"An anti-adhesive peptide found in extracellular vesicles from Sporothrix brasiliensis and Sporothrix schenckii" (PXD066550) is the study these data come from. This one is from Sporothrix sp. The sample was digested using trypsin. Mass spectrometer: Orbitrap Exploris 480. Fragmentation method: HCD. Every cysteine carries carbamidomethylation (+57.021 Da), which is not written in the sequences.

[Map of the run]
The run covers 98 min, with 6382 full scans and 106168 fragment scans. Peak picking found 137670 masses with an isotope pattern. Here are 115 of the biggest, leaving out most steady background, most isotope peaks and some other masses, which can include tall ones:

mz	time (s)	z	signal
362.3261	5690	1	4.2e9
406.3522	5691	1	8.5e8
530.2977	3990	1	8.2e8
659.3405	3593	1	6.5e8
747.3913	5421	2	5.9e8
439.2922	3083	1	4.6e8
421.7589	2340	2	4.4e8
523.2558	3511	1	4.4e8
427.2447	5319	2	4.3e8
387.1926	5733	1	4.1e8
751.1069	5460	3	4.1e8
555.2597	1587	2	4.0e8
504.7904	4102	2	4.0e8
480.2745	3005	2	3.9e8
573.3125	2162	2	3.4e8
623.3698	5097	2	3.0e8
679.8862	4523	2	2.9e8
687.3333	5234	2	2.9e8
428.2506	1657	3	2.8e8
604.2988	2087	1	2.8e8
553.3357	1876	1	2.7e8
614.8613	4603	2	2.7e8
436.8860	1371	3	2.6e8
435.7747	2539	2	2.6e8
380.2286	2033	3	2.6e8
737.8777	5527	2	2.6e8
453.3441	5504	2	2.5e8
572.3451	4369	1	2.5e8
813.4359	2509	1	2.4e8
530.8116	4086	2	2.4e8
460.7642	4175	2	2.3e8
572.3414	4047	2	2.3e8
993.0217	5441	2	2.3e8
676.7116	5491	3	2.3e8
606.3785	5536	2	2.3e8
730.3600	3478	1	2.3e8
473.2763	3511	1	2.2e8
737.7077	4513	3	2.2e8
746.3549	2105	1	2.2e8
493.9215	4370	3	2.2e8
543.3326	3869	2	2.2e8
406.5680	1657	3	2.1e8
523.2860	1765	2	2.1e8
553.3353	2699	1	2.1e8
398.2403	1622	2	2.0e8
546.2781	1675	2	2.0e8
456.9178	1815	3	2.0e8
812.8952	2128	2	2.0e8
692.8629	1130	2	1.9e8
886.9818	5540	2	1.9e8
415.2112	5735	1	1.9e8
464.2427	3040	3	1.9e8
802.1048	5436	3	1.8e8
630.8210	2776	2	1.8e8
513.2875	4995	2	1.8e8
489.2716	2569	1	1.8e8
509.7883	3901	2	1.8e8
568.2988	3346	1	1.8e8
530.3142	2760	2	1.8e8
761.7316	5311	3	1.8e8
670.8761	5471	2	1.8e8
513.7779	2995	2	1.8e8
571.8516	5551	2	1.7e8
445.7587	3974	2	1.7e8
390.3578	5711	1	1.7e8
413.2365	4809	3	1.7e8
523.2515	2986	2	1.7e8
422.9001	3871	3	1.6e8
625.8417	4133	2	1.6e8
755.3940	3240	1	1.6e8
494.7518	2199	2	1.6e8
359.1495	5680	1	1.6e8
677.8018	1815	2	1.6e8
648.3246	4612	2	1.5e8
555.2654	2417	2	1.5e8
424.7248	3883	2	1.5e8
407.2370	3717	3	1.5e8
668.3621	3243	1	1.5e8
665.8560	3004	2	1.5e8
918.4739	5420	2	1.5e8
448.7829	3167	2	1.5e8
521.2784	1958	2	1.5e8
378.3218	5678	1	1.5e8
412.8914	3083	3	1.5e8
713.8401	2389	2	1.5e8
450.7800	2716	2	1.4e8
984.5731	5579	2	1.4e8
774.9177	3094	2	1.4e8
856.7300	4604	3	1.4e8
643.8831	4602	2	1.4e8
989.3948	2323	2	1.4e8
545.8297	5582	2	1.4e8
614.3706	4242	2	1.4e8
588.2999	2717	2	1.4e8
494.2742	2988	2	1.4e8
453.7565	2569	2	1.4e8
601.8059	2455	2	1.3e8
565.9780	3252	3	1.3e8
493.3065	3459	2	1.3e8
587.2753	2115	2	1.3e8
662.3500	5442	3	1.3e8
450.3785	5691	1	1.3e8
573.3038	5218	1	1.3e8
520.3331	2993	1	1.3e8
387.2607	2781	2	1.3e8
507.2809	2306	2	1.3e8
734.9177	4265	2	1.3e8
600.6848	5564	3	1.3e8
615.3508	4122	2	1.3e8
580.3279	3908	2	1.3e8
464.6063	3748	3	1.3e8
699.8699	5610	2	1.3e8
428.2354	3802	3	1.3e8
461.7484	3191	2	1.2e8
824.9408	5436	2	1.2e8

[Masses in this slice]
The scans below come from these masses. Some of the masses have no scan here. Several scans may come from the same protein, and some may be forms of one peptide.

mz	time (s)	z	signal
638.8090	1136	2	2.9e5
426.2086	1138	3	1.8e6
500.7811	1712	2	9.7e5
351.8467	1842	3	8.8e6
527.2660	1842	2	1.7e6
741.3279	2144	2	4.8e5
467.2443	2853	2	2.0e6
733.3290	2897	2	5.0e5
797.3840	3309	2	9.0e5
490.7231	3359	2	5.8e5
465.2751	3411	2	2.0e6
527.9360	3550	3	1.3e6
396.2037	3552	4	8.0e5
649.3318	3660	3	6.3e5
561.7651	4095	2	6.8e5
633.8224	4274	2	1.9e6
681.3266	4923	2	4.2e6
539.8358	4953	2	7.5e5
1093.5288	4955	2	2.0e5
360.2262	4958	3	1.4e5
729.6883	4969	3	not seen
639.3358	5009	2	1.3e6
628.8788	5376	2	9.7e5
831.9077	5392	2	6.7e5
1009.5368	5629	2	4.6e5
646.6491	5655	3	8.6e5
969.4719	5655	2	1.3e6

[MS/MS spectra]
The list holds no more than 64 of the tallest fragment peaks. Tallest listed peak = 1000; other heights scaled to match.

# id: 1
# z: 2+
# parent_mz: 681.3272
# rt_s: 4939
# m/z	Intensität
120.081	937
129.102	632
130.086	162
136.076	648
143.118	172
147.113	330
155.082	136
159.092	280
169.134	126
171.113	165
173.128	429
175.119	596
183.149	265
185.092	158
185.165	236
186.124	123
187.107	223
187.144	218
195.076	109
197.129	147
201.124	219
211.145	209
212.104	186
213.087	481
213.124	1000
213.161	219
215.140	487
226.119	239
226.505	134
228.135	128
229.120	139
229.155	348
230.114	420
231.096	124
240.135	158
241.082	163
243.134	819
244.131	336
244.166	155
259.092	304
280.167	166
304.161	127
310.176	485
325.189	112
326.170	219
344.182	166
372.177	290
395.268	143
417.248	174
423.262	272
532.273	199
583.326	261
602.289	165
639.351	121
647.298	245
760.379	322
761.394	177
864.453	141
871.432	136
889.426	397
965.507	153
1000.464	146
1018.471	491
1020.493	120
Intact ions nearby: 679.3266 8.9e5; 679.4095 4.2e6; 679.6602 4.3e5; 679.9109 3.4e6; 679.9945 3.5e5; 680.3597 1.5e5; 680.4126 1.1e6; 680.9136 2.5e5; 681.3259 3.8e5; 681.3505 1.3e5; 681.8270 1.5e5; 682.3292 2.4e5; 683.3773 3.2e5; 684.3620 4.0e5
Annotated peaks: 175.119 = y1 +R; 304.161 = y2 +E; 417.248 = y3 +I; 532.273 = y4 +D; 647.298 = y5 +D; 760.379 = y6 +L; 889.426 = y7 +E; 1018.471 = y8 +E; 231.096 = b2 +[+42.0106]-ST; 344.182 = b3 +L; 372.177 = y6-NH3++; 1000.464 = y8-H2O; 213.087 = b2-H2O; 326.170 = b3-H2O
Top candidate: [+42.0106]-STLEELDDIER
Probability correct: 0.99
Competing matches: n/a
Protein: 26S proteasome regulatory subunit 6A (RPT5, A0ABP0BG63, Sporothrix eucalyptigena)

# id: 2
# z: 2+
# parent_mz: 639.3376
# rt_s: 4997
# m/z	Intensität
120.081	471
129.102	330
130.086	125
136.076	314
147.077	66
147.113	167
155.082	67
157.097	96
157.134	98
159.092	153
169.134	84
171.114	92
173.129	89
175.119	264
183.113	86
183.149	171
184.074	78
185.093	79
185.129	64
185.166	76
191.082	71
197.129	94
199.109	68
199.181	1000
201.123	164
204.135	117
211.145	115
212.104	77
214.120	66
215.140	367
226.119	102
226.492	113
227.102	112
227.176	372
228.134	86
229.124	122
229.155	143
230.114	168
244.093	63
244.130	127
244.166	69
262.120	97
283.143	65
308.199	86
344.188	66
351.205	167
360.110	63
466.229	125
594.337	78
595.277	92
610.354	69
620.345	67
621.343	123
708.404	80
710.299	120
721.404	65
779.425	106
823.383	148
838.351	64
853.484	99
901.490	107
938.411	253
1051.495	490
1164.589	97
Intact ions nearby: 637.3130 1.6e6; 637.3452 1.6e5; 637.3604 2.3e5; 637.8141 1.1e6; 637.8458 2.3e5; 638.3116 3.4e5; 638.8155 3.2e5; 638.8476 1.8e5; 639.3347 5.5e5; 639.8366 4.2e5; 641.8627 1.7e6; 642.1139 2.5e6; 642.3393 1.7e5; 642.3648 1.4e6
Annotated peaks: 147.113 = y1 +K; 204.135 = y2 +G; 351.205 = y3 +F; 466.229 = y4 +D; 595.277 = y5 +E; 710.299 = y6 +D; 823.383 = y7 +L; 938.411 = y8 +D; 1051.495 = y9 +L; 1164.589 = y10 +I; 227.176 = b2 +II; 129.102 = y1-H2O; 130.086 = y1-NH3; 199.181 = a2; 120.081 = F immonium
Top candidate: IILDLDEDFGK
Probability correct: 0.99
Competing matches: n/a
Protein: Mitochondrial aspartate-glutamate transporter agc1 (AGC1, A0ABP0CW59, Sporothrix eucalyptigena)

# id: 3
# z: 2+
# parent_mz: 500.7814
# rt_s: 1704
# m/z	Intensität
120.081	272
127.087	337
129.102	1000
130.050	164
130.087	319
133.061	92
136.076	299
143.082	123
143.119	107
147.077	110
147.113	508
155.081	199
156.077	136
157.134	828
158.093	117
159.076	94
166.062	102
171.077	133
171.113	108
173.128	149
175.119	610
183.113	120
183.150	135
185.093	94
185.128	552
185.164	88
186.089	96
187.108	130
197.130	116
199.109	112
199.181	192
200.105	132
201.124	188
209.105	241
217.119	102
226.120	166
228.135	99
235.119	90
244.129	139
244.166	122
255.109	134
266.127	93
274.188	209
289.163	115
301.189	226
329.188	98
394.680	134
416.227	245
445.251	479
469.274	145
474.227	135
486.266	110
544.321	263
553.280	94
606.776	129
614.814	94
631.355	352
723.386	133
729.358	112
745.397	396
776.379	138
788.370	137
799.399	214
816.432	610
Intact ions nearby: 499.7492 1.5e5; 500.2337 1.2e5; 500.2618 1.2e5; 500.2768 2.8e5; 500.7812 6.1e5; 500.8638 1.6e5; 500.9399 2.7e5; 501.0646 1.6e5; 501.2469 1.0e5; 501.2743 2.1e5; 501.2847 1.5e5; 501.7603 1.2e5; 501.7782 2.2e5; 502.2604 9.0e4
Annotated peaks: 175.119 = y1 +R; 289.163 = y3 +GG; 445.251 = y5 +GV; 544.321 = y6 +V; 631.355 = y7 +S; 745.397 = y8 +N; 816.432 = y9 +A; 185.128 = b2 +AL; 158.093 = y1-NH3; 799.399 = y9-NH3; 157.134 = a2; 226.120 = int(SVG-H2O); 244.129 = int(SVG)
Top candidate: ALANSVGVGGR
Probability correct: 0.98
Competing matches: n/a
Protein: TAT-binding protein-like protein 7, AAA ATPase (YTA7, A0ABP0D7N5, Sporothrix epigloea)

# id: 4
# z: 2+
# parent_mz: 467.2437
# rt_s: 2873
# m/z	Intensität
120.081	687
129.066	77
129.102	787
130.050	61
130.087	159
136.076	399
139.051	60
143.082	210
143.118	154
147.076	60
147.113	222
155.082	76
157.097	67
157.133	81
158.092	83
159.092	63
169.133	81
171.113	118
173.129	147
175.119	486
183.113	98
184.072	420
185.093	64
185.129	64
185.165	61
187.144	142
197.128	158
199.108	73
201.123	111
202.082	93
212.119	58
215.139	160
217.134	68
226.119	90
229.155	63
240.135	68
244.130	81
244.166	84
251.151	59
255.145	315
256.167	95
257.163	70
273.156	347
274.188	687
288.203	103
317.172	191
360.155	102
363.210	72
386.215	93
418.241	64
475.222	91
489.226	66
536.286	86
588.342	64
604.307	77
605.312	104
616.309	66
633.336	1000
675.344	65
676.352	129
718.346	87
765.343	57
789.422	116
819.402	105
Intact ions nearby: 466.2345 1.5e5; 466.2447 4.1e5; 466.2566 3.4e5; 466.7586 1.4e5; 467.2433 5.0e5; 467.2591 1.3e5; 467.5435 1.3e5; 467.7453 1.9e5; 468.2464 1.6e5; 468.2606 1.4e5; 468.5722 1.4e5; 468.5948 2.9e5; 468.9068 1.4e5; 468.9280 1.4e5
Annotated peaks: 175.119 = y1 +R; 274.188 = y2 +V; 536.286 = y4 +FD; 633.336 = y5 +P; 317.172 = y5++; 789.422 = y7 +GV; 202.082 = b3 +GSG; 158.092 = y1-NH3; 257.163 = y2-NH3; 616.309 = y5-NH3; 386.215 = y7-H2O++; 184.072 = b3-H2O; 226.119 = int(SGV-H2O); 244.130 = int(SGV); 360.155 = int(PFD); 120.081 = F immonium
Top candidate: GSGVPFDVR
Probability correct: 0.99
Competing matches: n/a
Protein: Ndufs2, NADH ubiquinone oxidoreductase 49 kd subunit (NdufS2, A0ABP0D9D3, Sporothrix epigloea)

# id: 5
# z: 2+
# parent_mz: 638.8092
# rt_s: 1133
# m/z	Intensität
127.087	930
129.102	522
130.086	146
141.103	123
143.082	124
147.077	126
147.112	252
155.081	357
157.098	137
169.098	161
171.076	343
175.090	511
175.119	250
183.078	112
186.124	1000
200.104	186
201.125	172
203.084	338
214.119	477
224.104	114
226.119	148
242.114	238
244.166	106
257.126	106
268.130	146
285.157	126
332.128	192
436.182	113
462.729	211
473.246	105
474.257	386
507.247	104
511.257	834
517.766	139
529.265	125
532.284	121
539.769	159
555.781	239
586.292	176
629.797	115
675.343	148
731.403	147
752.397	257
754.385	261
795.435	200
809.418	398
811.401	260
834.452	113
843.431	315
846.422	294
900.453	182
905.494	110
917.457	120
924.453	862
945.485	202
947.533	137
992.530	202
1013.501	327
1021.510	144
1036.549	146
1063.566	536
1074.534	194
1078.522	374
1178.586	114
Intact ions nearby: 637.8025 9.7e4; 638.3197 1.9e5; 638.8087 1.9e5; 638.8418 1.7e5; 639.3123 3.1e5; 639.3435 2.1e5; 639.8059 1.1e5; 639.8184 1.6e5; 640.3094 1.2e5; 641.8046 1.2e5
Annotated peaks: 147.112 = y1 +K; 474.257 = y4 +PTE; 731.403 = y6 +EK; 846.422 = y7 +D; 945.485 = y8 +V; 473.246 = y8++; 1074.534 = y9 +E; 203.084 = b2 +AM; 332.128 = b3 +E; 129.102 = y1-H2O; 130.086 = y1-NH3; 529.265 = y9-NH3++; 175.090 = a2; 629.797 = precursor-H2O++
Top candidate: AMEVDEKPTEK
Probability correct: 0.99
Competing matches: n/a
Protein: 26S proteasome regulatory subunit 6A (RPT5, A0ABP0BG63, Sporothrix eucalyptigena)

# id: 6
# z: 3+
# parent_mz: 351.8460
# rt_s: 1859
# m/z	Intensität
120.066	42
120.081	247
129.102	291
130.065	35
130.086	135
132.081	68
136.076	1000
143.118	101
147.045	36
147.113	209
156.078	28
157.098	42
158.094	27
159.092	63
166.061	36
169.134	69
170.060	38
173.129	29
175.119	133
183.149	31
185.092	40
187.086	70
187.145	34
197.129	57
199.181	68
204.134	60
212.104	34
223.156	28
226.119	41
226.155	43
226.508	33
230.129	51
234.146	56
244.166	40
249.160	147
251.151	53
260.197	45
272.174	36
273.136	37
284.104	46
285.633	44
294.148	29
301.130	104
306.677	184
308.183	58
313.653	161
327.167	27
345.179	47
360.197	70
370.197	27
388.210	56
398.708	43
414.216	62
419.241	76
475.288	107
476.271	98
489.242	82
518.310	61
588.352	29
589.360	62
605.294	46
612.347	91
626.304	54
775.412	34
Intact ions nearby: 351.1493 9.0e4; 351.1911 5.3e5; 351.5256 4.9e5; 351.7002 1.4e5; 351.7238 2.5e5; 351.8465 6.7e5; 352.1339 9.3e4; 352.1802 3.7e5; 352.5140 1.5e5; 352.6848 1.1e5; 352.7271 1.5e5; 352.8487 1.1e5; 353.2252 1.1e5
Annotated peaks: 175.119 = y1 +R; 360.197 = y3 +QG; 489.242 = y4 +E; 626.304 = y5 +H; 313.653 = y5++; 370.197 = y6++ +L; 398.708 = y7++ +G; 158.094 = y1-NH3; 230.129 = a2; 159.092 = W immonium
Top candidate: AWGLHEQGR
Probability correct: 0.90
Competing matches: n/a
Protein: Mitochondrial outer membrane protein OM14 C-terminal domain-containing protein (SEPCBS119000_001641, A0ABP0DBT6, Sporothrix epigloea)

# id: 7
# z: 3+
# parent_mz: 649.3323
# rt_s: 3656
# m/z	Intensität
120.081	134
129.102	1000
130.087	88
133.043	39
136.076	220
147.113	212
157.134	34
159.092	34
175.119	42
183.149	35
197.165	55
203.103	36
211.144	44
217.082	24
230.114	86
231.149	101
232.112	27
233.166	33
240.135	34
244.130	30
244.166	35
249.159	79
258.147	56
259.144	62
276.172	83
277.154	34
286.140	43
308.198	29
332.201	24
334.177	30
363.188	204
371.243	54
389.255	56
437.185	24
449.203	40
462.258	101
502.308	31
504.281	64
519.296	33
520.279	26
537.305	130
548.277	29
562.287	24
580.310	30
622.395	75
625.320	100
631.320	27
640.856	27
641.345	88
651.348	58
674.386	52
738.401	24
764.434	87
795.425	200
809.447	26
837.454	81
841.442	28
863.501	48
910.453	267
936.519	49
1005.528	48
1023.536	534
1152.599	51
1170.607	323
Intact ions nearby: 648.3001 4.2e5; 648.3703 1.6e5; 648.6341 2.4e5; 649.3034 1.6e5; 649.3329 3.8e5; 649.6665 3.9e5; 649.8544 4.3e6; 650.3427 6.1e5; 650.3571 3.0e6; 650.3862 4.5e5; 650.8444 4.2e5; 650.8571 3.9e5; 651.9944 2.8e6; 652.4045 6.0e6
Annotated peaks: 147.113 = y1 +K; 580.310 = y6; 651.348 = y7 +A; 129.102 = y1-H2O; 130.087 = y1-NH3; 562.287 = y6-H2O; 120.081 = F immonium; 159.092 = W immonium
Top candidate: KPWLGANQEDGVAGFGTAK
Probability correct: 0.60
Competing matches: another sequence or form (confidence 0.40)
Protein: Solute carrier family 35, member F1/2 (SEUCBS140593_005680, A0ABP0C0N2, Sporothrix eucalyptigena), if the peptide is right

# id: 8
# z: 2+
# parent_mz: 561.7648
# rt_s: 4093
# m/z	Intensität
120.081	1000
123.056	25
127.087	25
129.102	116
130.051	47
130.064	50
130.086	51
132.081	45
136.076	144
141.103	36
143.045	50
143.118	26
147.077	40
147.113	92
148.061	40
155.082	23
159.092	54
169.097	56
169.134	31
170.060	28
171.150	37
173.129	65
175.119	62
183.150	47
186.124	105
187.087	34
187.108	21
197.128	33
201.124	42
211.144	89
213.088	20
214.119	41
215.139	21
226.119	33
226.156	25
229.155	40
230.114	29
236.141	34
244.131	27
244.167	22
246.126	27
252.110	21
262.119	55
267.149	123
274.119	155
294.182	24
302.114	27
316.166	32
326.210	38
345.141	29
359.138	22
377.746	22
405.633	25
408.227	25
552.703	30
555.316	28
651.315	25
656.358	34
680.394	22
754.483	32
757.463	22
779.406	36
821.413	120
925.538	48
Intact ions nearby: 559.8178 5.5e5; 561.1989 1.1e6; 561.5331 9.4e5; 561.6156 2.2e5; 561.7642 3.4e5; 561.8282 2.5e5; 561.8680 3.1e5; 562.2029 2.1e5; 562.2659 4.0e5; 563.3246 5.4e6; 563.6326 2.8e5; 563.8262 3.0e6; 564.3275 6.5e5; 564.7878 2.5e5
Annotated peaks: 147.113 = y1 +K; 294.182 = y2 +F; 408.227 = y3 +N; 651.315 = y5 +QD; 821.413 = y7 +GL; 302.114 = b2 +DW; 359.138 = b3 +G; 129.102 = y1-H2O; 130.086 = y1-NH3; 274.119 = a2; 262.119 = int(NF); 120.081 = F immonium; 159.092 = W immonium
Top candidate: DWGLQDNFK
Probability correct: 0.99
Competing matches: n/a
Protein: TAT-binding protein-like protein 7, AAA ATPase (YTA7, A0ABP0D7N5, Sporothrix epigloea)

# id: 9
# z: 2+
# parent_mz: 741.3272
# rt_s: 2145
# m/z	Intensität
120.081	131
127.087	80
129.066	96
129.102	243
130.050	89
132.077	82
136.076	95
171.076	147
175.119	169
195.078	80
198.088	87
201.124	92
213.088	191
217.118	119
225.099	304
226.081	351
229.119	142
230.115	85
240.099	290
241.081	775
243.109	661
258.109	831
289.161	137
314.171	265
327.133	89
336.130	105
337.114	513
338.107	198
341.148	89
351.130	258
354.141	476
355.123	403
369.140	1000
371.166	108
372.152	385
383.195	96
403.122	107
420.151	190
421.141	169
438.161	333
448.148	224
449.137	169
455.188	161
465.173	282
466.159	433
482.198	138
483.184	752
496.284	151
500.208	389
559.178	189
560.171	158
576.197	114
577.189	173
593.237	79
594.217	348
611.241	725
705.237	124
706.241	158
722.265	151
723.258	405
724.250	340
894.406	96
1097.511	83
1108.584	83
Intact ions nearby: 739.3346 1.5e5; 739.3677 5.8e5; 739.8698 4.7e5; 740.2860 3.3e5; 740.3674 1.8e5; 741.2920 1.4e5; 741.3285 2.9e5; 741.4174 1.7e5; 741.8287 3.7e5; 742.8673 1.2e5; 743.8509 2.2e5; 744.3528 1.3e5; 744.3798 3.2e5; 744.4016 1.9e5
Annotated peaks: 175.119 = y1 +R; 289.161 = y2 +N; 894.406 = y7; 229.119 = b2 +ID; 201.124 = a2
Top candidate: IDETEEM[+15.9949]LTDNR
Probability correct: 0.90
Competing matches: n/a
Protein: Ndufs2, NADH ubiquinone oxidoreductase 49 kd subunit (NdufS2, A0ABP0D9D3, Sporothrix epigloea)

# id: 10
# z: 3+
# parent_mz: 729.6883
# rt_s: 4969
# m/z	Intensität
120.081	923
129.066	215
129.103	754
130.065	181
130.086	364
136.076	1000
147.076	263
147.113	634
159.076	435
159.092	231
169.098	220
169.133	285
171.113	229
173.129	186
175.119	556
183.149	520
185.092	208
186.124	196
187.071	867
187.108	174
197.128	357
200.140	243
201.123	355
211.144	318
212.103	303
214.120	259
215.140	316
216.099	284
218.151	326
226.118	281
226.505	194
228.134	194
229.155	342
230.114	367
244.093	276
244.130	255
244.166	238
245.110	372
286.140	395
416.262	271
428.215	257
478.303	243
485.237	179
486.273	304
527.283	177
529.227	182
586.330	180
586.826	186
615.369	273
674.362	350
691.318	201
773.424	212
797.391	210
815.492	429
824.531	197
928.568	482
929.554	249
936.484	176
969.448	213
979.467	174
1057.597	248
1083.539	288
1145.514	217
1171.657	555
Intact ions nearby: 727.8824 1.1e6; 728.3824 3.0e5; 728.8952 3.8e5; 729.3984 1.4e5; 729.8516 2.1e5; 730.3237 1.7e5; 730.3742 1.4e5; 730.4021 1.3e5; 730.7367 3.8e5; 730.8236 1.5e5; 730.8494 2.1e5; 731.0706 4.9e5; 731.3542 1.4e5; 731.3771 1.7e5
Annotated peaks: 147.113 = y1 +K; 218.151 = y2 +A; 797.391 = y7; 979.467 = y19++; 129.103 = y1-H2O; 130.086 = y1-NH3; 200.140 = y2-H2O; 691.318 = y13-NH3++; 201.123 = a2; 244.093 = int(DAG); 120.081 = F immonium; 136.076 = Y immonium
Top candidate: IDAGFVQGDTVSQAYDGMIAK picked at isotope +1
Probability correct: 0.60
Competing matches: ADVEAVNKKEM[+15.9949]TFDDFLAK (confidence 0.15); another sequence or form (confidence 0.25)
More than one sequence is compatible with the scan.
Protein: 3-methylcrotonyl-CoA carboxylase alpha subunit (SEPCBS119000_004768, A0ABP0DVU5, Sporothrix epigloea), if the peptide is right

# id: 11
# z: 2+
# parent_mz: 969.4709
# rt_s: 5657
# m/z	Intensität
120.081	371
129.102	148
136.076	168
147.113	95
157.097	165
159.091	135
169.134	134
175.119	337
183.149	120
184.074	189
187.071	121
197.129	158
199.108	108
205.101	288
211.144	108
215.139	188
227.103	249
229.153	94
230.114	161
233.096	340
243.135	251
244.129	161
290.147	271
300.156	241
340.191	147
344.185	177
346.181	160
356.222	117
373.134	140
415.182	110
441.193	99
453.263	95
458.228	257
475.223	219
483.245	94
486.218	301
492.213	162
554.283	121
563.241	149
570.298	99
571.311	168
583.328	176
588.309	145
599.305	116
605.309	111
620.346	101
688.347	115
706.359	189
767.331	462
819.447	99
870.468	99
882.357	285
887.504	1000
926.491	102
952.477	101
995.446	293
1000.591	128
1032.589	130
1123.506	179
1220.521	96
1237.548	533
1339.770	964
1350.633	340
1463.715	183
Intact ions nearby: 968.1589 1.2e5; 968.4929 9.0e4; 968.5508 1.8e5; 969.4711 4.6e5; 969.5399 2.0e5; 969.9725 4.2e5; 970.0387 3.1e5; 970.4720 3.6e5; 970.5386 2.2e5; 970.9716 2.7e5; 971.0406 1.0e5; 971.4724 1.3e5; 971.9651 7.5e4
Annotated peaks: 175.119 = y1 +R; 290.147 = y2 +D; 563.241 = y5 +ASD; 767.331 = y7 +GF; 882.357 = y8 +D; 995.446 = y9 +L; 1123.506 = y10 +Q; 1237.548 = y11 +N; 1350.633 = y12 +L; 1463.715 = y13 +L; 233.096 = b2 +TM; 346.181 = b3 +L; 475.223 = b4 +E; 588.309 = b5 +L; 1220.521 = y11-NH3; 570.298 = b5-H2O; 205.101 = a2; 120.081 = F immonium
Top candidate: TMLELLNQLDGFASDDR
Probability correct: 0.99
Competing matches: n/a
Protein: 26S proteasome regulatory subunit 6A (RPT5, A0ABP0BG63, Sporothrix eucalyptigena)

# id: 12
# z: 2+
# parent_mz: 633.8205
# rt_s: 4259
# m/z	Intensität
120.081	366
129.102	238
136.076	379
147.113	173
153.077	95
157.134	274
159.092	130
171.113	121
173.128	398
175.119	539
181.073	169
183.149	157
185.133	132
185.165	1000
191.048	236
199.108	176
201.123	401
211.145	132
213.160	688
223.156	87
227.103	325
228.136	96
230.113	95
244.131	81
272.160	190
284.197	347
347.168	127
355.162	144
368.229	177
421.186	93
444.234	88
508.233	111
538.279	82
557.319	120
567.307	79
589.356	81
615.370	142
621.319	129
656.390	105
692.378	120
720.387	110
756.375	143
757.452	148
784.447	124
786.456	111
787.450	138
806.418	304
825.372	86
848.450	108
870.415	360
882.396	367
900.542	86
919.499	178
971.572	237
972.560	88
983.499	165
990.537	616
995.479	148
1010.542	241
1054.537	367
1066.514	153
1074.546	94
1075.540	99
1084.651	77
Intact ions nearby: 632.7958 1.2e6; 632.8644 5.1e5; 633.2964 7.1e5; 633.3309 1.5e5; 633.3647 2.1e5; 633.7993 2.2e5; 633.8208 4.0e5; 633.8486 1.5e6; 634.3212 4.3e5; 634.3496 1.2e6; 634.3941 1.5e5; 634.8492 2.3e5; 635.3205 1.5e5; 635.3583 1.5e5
Annotated peaks: 175.119 = y1 +R; 347.168 = y3 +GD; 825.372 = y7; 882.396 = y8 +G; 995.479 = y9 +L; 1066.514 = y10 +A; 201.123 = b2 +SL; 272.160 = b3 +A; 173.128 = a2; 136.076 = Y immonium
Top candidate: SLALGSYLDGDR
Probability correct: 0.99
Competing matches: n/a
Protein: 3-methylcrotonyl-CoA carboxylase alpha subunit (SEPCBS119000_004768, A0ABP0DVU5, Sporothrix epigloea)

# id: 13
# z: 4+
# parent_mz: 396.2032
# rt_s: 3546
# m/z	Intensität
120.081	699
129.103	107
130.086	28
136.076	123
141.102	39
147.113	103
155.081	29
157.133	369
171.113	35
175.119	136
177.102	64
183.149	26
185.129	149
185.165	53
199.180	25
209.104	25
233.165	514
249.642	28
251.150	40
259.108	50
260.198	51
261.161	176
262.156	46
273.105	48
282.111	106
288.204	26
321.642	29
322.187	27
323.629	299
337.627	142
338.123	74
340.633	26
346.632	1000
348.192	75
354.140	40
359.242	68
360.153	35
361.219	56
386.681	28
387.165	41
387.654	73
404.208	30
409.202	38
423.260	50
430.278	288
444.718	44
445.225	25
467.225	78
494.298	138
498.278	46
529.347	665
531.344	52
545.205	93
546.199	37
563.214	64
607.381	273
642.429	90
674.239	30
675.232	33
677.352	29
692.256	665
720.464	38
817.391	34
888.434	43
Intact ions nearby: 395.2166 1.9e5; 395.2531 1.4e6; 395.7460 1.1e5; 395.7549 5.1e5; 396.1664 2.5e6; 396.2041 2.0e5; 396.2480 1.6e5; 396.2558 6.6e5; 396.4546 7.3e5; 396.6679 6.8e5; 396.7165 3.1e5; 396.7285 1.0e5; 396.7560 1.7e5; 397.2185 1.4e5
Annotated peaks: 175.119 = y1 +R; 361.219 = y3 +VS; 498.278 = y4 +H; 249.642 = y4++; 817.391 = y7 +GFD; 409.202 = y7++; 888.434 = y8 +A; 444.718 = y8++; 141.102 = a2; 120.081 = F immonium
Top candidate: APGFAHLAGFDHVSR
Probability correct: 0.90
Competing matches: n/a
Protein: Ndufs2, NADH ubiquinone oxidoreductase 49 kd subunit (NdufS2, A0ABP0D9D3, Sporothrix epigloea)

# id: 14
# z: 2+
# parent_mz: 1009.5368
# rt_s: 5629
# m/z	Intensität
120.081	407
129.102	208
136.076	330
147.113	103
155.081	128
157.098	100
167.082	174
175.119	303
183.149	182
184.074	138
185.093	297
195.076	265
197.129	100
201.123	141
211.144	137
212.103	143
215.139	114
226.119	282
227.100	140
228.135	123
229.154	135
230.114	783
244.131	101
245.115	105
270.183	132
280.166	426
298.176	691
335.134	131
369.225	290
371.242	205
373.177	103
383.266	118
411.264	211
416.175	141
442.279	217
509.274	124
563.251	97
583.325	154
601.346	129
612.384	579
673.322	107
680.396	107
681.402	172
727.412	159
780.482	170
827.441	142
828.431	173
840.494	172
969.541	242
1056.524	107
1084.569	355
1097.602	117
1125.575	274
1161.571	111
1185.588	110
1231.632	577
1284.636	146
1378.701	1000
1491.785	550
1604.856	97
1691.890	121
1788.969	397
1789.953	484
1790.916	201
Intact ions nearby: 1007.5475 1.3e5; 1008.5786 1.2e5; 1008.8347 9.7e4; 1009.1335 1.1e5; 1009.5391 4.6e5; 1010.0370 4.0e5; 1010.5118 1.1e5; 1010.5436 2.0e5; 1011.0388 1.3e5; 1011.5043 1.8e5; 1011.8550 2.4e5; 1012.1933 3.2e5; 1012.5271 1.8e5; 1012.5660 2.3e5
Annotated peaks: 175.119 = y1 +R; 371.242 = y3 +PV; 442.279 = y4 +A; 612.384 = y6 +GL; 727.412 = y7 +D; 840.494 = y8 +I; 969.541 = y9 +E; 1084.569 = y10 +D; 1231.632 = y11 +F; 1378.701 = y12 +F; 1491.785 = y13 +I; 1604.856 = y14 +I; 1691.890 = y15 +S; 1788.969 = y16 +P; 230.114 = b2 +TQ; 212.103 = b2-H2O; 509.274 = b5-H2O; 157.098 = int(PS-CO); 167.082 = int(PS-H2O); 185.093 = int(PS); 197.129 = int(PV); 201.123 = int(SI); 226.119 = int(QP); 280.166 = int(PSI-H2O); 298.176 = int(PSI); 411.264 = int(PSII); 120.081 = F immonium
Top candidate: TQPSIIFFDEIDGLAPVR
Probability correct: 0.99
Competing matches: n/a
Protein: TAT-binding protein-like protein 7, AAA ATPase (YTA7, A0ABP0D7N5, Sporothrix epigloea)

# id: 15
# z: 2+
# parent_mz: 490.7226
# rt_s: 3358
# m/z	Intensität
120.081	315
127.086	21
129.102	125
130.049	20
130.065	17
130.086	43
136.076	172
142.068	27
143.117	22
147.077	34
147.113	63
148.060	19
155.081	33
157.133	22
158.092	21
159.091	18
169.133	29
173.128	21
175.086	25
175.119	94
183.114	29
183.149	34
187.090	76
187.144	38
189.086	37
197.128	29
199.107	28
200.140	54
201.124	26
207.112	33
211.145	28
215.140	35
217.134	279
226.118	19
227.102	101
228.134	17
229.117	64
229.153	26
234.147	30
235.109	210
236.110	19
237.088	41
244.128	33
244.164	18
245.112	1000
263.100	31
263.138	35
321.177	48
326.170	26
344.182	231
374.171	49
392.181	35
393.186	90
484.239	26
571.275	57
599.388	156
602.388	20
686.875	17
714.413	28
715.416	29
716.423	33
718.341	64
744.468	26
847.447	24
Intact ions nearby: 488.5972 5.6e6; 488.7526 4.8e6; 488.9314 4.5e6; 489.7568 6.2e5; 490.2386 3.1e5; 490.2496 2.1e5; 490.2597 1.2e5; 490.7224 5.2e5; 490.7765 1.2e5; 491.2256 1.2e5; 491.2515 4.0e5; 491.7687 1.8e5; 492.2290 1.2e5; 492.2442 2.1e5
Annotated peaks: 147.113 = y1 +K; 234.147 = y2 +S; 321.177 = y3 +S; 484.239 = y4 +Y; 571.275 = y5 +S; 718.341 = y6 +F; 263.100 = b2 +DF; 129.102 = y1-H2O; 130.086 = y1-NH3; 235.109 = a2; 120.081 = F immonium; 136.076 = Y immonium; 236.110 = a2 M+1
Top candidate: DFFSYSSK
Probability correct: 0.99
Competing matches: n/a
Protein: a variant or close relative of TAT-binding protein-like protein 7, AAA ATPase (YTA7, A0ABP0D7N5, Sporothrix epigloea)

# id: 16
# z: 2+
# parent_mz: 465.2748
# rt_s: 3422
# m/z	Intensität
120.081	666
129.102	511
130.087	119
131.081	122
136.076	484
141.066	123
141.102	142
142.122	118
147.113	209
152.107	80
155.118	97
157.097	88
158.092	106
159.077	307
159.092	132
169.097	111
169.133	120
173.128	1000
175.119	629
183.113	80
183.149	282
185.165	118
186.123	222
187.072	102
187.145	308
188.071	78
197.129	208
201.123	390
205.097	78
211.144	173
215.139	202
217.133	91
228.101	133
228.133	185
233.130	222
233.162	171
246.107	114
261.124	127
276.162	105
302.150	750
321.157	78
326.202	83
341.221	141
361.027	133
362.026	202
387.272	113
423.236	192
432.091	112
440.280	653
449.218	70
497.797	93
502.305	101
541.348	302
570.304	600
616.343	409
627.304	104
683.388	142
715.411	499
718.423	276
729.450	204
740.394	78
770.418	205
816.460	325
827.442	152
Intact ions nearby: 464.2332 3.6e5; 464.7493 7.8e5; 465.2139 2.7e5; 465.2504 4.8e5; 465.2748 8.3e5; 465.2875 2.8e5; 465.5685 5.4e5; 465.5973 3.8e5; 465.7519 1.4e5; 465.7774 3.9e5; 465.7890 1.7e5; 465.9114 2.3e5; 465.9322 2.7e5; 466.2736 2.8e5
Annotated peaks: 175.119 = y1 +R; 387.272 = y3 +IV; 502.305 = y4 +D; 616.343 = y5 +N; 715.411 = y6 +V; 816.460 = y7 +T; 215.139 = b2 +LT; 158.092 = y1-NH3; 197.129 = b2-H2O; 187.145 = a2
Top candidate: LTVNDIVR
Probability correct: 0.99
Competing matches: n/a
Protein: Mitochondrial aspartate-glutamate transporter agc1 (AGC1, A0ABP0CW59, Sporothrix eucalyptigena)
Looks chimeric with: TGSIFFTR/2 at m/z 464.75, with 159.077 = b2; 246.107 = b3; 423.236 = y3; 570.304 = y4; 683.388 = y5; 770.418 = y6; 827.442 = y7

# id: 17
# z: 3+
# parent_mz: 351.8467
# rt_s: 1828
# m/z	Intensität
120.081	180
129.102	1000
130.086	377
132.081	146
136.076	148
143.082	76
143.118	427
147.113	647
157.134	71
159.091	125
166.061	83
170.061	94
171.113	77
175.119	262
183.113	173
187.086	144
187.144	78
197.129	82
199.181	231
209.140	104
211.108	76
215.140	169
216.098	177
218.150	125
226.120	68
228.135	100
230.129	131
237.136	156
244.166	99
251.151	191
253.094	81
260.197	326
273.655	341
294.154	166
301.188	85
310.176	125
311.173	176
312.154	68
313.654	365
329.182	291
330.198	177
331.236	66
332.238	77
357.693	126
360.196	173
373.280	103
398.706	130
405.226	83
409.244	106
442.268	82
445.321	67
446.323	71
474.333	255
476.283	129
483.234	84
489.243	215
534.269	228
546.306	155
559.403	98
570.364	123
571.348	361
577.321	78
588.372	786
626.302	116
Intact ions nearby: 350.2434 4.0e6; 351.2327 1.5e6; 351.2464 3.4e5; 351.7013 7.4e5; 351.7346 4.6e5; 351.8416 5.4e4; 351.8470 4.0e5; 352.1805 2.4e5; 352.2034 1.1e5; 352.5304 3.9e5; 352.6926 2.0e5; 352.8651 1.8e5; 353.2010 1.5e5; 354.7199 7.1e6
Same precursor as scan 6. Shared peaks include that scan's y1, y3, y4, y5, y5++ and y7++.
Annotated peaks: 175.119 = y1 +R; 360.196 = y3 +QG; 489.243 = y4 +E; 626.302 = y5 +H; 313.654 = y5++; 398.706 = y7++ +GL; 483.234 = y8-NH3++; 230.129 = a2; 159.091 = W immonium
Top candidate: AWGLHEQGR
Probability correct: 0.90
Competing matches: n/a
Protein: Mitochondrial outer membrane protein OM14 C-terminal domain-containing protein (SEPCBS119000_001641, A0ABP0DBT6, Sporothrix epigloea)

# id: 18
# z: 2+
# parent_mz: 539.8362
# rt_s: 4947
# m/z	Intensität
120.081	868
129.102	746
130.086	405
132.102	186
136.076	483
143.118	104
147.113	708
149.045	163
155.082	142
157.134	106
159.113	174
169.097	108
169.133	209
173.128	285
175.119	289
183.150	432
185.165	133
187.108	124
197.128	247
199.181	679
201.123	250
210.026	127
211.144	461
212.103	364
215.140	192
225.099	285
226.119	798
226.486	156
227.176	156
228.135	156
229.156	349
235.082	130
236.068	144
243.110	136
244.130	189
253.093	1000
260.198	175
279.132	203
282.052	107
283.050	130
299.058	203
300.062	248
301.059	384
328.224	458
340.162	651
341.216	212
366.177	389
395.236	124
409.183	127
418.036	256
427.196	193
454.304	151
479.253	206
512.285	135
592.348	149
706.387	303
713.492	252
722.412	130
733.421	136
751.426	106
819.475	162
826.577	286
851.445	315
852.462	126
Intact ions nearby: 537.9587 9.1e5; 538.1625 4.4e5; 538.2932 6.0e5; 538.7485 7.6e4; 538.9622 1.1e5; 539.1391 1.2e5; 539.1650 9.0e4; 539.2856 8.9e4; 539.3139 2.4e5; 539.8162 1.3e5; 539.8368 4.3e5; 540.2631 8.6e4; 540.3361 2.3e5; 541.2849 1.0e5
Annotated peaks: 147.113 = y1 +K; 260.198 = y2 +L; 713.492 = y6; 826.577 = y7 +L; 253.093 = b2 +DH; 366.177 = b3 +L; 592.348 = b5 +LL; 706.387 = b6 +N; 819.475 = b7 +L; 129.102 = y1-H2O; 130.086 = y1-NH3; 235.082 = b2-H2O; 225.099 = a2; 341.216 = int(LLN); 454.304 = int(LLLN)
Top candidate: DHLLLNLLK
Probability correct: 0.99
Competing matches: n/a
Protein: TAT-binding protein-like protein 7, AAA ATPase (YTA7, A0ABP0D7N5, Sporothrix epigloea)

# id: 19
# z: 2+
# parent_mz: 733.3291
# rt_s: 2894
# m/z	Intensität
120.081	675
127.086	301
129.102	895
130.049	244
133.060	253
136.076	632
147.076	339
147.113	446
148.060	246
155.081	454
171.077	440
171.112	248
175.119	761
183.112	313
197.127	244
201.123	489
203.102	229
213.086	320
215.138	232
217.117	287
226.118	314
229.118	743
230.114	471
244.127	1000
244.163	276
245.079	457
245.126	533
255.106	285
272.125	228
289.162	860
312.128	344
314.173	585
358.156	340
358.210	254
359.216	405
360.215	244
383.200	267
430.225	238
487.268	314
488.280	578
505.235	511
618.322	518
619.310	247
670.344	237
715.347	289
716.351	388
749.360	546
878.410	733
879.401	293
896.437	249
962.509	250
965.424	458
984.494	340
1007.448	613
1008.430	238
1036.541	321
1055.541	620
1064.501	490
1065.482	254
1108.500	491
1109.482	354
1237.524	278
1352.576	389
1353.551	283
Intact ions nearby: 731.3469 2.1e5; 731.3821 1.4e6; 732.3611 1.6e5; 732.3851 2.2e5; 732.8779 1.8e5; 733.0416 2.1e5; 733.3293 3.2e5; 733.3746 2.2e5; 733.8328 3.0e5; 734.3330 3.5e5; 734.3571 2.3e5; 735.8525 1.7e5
Relative to scan 9, the neutral mass is about 16.00 Da lighter. Recurring here: that scan's b2, y1 and y2. Moved by the same mass: scan 9's y7 to 878.410.
Annotated peaks: 175.119 = y1 +R; 289.162 = y2 +N; 505.235 = y4 +TD; 618.322 = y5 +L; 749.360 = y6 +M; 878.410 = y7 +E; 1007.448 = y8 +E; 1108.500 = y9 +T; 1237.524 = y10 +E; 1352.576 = y11 +D; 229.118 = b2 +ID; 358.156 = b3 +E; 201.123 = a2
Top candidate: IDETEEMLTDNR
Probability correct: 0.99
Competing matches: n/a
Protein: Ndufs2, NADH ubiquinone oxidoreductase 49 kd subunit (NdufS2, A0ABP0D9D3, Sporothrix epigloea)

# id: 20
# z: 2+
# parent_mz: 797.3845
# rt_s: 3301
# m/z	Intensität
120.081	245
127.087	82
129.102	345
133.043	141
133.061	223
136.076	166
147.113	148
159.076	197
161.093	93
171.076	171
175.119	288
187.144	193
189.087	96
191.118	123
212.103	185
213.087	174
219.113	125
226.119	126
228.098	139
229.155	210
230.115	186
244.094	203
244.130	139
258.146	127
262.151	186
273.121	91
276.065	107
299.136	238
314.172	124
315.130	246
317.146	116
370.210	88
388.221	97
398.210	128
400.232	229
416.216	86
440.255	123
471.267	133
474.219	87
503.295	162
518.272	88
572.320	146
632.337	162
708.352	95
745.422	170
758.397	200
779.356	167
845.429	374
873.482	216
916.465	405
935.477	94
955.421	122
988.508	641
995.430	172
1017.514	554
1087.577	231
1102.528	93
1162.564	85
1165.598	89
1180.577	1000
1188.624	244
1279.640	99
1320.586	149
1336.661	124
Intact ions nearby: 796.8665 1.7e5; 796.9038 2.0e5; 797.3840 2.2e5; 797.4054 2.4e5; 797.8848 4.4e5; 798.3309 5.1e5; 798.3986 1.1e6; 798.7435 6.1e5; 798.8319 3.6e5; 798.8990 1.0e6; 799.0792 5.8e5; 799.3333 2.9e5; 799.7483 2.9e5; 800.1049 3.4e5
Annotated peaks: 175.119 = y1 +R; 262.151 = y2 +S; 503.295 = y4 +QI; 632.337 = y5 +E; 745.422 = y6 +L; 873.482 = y7 +Q; 988.508 = y8 +D; 1087.577 = y9 +V; 1188.624 = y10 +T; 189.087 = b2 +TS; 171.076 = b2-H2O; 228.098 = b3-H2O; 161.093 = a2; 133.043 = C(cam) immonium
Top candidate: TSGCTVDQLEQISR
Probability correct: 0.99
Competing matches: n/a
Protein: TAT-binding protein-like protein 7, AAA ATPase (YTA7, A0ABP0D7N5, Sporothrix epigloea)
Looks chimeric with: NEAIMVNIGSTSTGAK/2 at m/z 796.90, with 147.113 = y1; 244.094 = b2; 315.130 = b3; 708.352 = y8; 935.477 = y10; 1165.598 = y12

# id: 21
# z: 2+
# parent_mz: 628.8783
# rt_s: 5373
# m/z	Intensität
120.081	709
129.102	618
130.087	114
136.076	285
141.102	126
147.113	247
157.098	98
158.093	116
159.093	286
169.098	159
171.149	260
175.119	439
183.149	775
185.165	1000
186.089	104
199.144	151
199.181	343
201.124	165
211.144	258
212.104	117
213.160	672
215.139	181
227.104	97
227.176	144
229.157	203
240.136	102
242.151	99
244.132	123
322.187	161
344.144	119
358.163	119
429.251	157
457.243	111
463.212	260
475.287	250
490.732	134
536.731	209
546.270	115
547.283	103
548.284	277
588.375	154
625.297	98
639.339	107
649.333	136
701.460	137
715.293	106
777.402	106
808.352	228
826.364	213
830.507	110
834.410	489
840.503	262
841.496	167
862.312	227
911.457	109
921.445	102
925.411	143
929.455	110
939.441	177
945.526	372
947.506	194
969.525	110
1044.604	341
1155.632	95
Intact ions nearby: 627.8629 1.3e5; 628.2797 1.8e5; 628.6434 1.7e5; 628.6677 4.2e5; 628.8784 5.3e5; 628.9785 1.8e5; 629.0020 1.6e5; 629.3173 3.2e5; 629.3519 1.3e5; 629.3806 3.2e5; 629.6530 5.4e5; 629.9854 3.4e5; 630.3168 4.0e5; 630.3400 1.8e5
Annotated peaks: 147.113 = y1 +K; 475.287 = y4 +SLQ; 588.375 = y5 +I; 701.460 = y6 +L; 830.507 = y7 +E; 945.526 = y8 +D; 1044.604 = y9 +V; 213.160 = b2 +VL; 129.102 = y1-H2O; 130.087 = y1-NH3; 185.165 = a2; 344.144 = int(VDE); 358.163 = int(DEL)
Top candidate: VLVDELISLQK
Probability correct: 0.99
Competing matches: n/a
Protein: Transcription factor (SKN7, A0ABP0CLF4, Sporothrix eucalyptigena)

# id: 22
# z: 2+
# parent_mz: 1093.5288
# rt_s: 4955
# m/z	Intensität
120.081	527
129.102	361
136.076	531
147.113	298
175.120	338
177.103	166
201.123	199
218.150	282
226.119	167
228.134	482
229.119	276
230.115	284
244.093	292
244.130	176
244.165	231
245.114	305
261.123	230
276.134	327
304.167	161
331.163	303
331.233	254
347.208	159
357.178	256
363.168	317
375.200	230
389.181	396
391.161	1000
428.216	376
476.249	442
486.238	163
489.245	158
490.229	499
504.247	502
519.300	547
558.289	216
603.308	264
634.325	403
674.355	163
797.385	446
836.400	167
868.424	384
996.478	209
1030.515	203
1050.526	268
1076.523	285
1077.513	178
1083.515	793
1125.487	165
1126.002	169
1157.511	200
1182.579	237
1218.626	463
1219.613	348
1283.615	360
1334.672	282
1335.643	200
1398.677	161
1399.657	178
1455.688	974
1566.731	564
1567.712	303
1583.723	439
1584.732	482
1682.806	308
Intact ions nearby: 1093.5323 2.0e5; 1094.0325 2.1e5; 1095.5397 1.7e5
Annotated peaks: 147.113 = y1 +K; 218.150 = y2 +A; 331.233 = y3 +I; 519.300 = y5 +GM; 634.325 = y6 +D; 797.385 = y7 +Y; 868.424 = y8 +A; 996.478 = y9 +Q; 1083.515 = y10 +S; 1182.579 = y11 +V; 1283.615 = y12 +T; 1398.677 = y13 +D; 1455.688 = y14 +G; 1583.723 = y15 +Q; 1682.806 = y16 +V; 229.119 = b2 +ID; 357.178 = b4 +AG; 504.247 = b5 +F; 603.308 = b6 +V; 129.102 = y1-H2O; 1566.731 = y15-NH3; 486.238 = b5-H2O; 201.123 = a2; 476.249 = a5; 228.134 = int(VQ); 244.093 = int(DAG); 276.134 = int(AGF); 304.167 = int(GFV); 363.168 = int(QAY); 375.200 = int(FVQ); 391.161 = int(DAGF); 120.081 = F immonium; 136.076 = Y immonium; 1584.732 = y15 M+1
Top candidate: IDAGFVQGDTVSQAYDGMIAK
Probability correct: 0.99
Competing matches: n/a
Protein: 3-methylcrotonyl-CoA carboxylase alpha subunit (SEPCBS119000_004768, A0ABP0DVU5, Sporothrix epigloea)

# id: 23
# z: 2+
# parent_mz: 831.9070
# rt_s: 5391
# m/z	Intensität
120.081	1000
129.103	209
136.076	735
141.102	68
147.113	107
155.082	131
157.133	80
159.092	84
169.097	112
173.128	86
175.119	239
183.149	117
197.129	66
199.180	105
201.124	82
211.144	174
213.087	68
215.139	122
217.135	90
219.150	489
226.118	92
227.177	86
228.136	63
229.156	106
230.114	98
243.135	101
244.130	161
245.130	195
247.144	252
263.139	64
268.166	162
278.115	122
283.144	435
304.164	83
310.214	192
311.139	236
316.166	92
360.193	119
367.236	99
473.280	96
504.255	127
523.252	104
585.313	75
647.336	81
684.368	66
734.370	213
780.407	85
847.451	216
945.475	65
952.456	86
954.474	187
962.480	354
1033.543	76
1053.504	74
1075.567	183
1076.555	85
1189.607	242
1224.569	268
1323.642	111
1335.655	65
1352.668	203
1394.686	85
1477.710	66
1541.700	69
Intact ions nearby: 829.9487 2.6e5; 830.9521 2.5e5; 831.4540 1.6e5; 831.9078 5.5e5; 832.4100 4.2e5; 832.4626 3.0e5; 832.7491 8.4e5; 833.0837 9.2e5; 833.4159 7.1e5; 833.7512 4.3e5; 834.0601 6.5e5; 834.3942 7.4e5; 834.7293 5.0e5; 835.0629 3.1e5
Annotated peaks: 175.119 = y1 +R; 304.164 = y2 +E; 647.336 = y5 +TIE; 734.370 = y6 +S; 847.451 = y7 +L; 962.480 = y8 +D; 1075.567 = y9 +L; 1189.607 = y10 +N; 1352.668 = y11 +Y; 311.139 = b2 +FY; 1335.655 = y11-NH3; 283.144 = a2; 173.128 = int(LS-CO); 197.129 = int(TI-H2O); 201.124 = int(LS); 215.139 = int(TI); 228.136 = int(NL); 243.135 = int(IE); 278.115 = int(YN); 120.081 = F immonium; 136.076 = Y immonium
Top candidate: FYYNLDLSTIEER
Probability correct: 0.99
Competing matches: n/a
Protein: TAT-binding protein-like protein 7, AAA ATPase (YTA7, A0ABP0D7N5, Sporothrix epigloea)

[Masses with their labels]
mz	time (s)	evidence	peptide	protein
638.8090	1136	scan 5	AMEVDEKPTEK	RPT5
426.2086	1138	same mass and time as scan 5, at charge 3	AMEVDEKPTEK	RPT5
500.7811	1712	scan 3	ALANSVGVGGR	YTA7
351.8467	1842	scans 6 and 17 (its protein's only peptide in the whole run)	AWGLHEQGR	Mitochondrial outer membrane protein OM14 C-terminal domain-containing protein (A0ABP0DBT6) (rests on one peptide)
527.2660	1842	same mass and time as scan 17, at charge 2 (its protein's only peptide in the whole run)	AWGLHEQGR	Mitochondrial outer membrane protein OM14 C-terminal domain-containing protein (A0ABP0DBT6) (rests on one peptide)
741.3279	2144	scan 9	IDETEEM[+15.9949]LTDNR	NdufS2
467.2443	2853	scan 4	GSGVPFDVR	NdufS2
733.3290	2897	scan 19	IDETEEMLTDNR	NdufS2
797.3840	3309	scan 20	TSGCTVDQLEQISR	YTA7
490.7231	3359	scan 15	DFFSYSSK	a variant or close relative of YTA7
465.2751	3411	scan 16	LTVNDIVR	AGC1
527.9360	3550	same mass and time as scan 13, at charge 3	APGFAHLAGFDHVSR	NdufS2
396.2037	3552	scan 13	APGFAHLAGFDHVSR	NdufS2
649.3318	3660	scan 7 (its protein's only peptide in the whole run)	KPWLGANQEDGVAGFGTAK (uncertain)	Solute carrier family 35, member F1/2 (A0ABP0C0N2), if the peptide is right (rests on one peptide)
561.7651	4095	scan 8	DWGLQDNFK	YTA7
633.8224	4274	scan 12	SLALGSYLDGDR	3-methylcrotonyl-CoA carboxylase alpha subunit (A0ABP0DVU5)
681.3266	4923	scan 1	[+42.0106]-STLEELDDIER	RPT5
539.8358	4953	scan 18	DHLLLNLLK	YTA7
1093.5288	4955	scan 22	IDAGFVQGDTVSQAYDGMIAK	3-methylcrotonyl-CoA carboxylase alpha subunit (A0ABP0DVU5)
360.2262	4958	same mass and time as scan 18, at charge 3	DHLLLNLLK	YTA7
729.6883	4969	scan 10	IDAGFVQGDTVSQAYDGMIAK picked at isotope +1 (uncertain)	3-methylcrotonyl-CoA carboxylase alpha subunit (A0ABP0DVU5), if the peptide is right
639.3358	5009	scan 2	IILDLDEDFGK	AGC1
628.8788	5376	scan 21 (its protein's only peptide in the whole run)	VLVDELISLQK	SKN7 (rests on one peptide)
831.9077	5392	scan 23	FYYNLDLSTIEER	YTA7
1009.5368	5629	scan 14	TQPSIIFFDEIDGLAPVR	YTA7
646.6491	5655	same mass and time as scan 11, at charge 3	TMLELLNQLDGFASDDR	RPT5
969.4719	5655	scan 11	TMLELLNQLDGFASDDR	RPT5

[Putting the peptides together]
- Scans 1, 5 and 11: 3 peptides of 26S proteasome regulatory subunit 6A (RPT5, A0ABP0BG63, Sporothrix eucalyptigena). These scans cover residues 2-12, 207-217 and 342-358 of its 472 residues.
- Scans 2 and 16: 2 peptides of Mitochondrial aspartate-glutamate transporter agc1 (AGC1, A0ABP0CW59, Sporothrix eucalyptigena). These scans cover residues 428-435 and 674-684 of its 706 residues.
- Scans 3, 8, 14, 15, 18, 20 and 23: 7 peptides of TAT-binding protein-like protein 7, AAA ATPase (YTA7, A0ABP0D7N5, Sporothrix epigloea) or of its close relatives.
- Scans 4, 9, 13 and 19: 3 peptides of Ndufs2, NADH ubiquinone oxidoreductase 49 kd subunit (NdufS2, A0ABP0D9D3, Sporothrix epigloea). These scans cover residues 282-293, 322-330 and 453-467 of its 490 residues.
- Scans 12 and 22: 2 peptides of 3-methylcrotonyl-CoA carboxylase alpha subunit (SEPCBS119000_004768, A0ABP0DVU5, Sporothrix epigloea). These scans cover residues 92-103 and 420-440 of its 765 residues. Scan 10 may belong here too.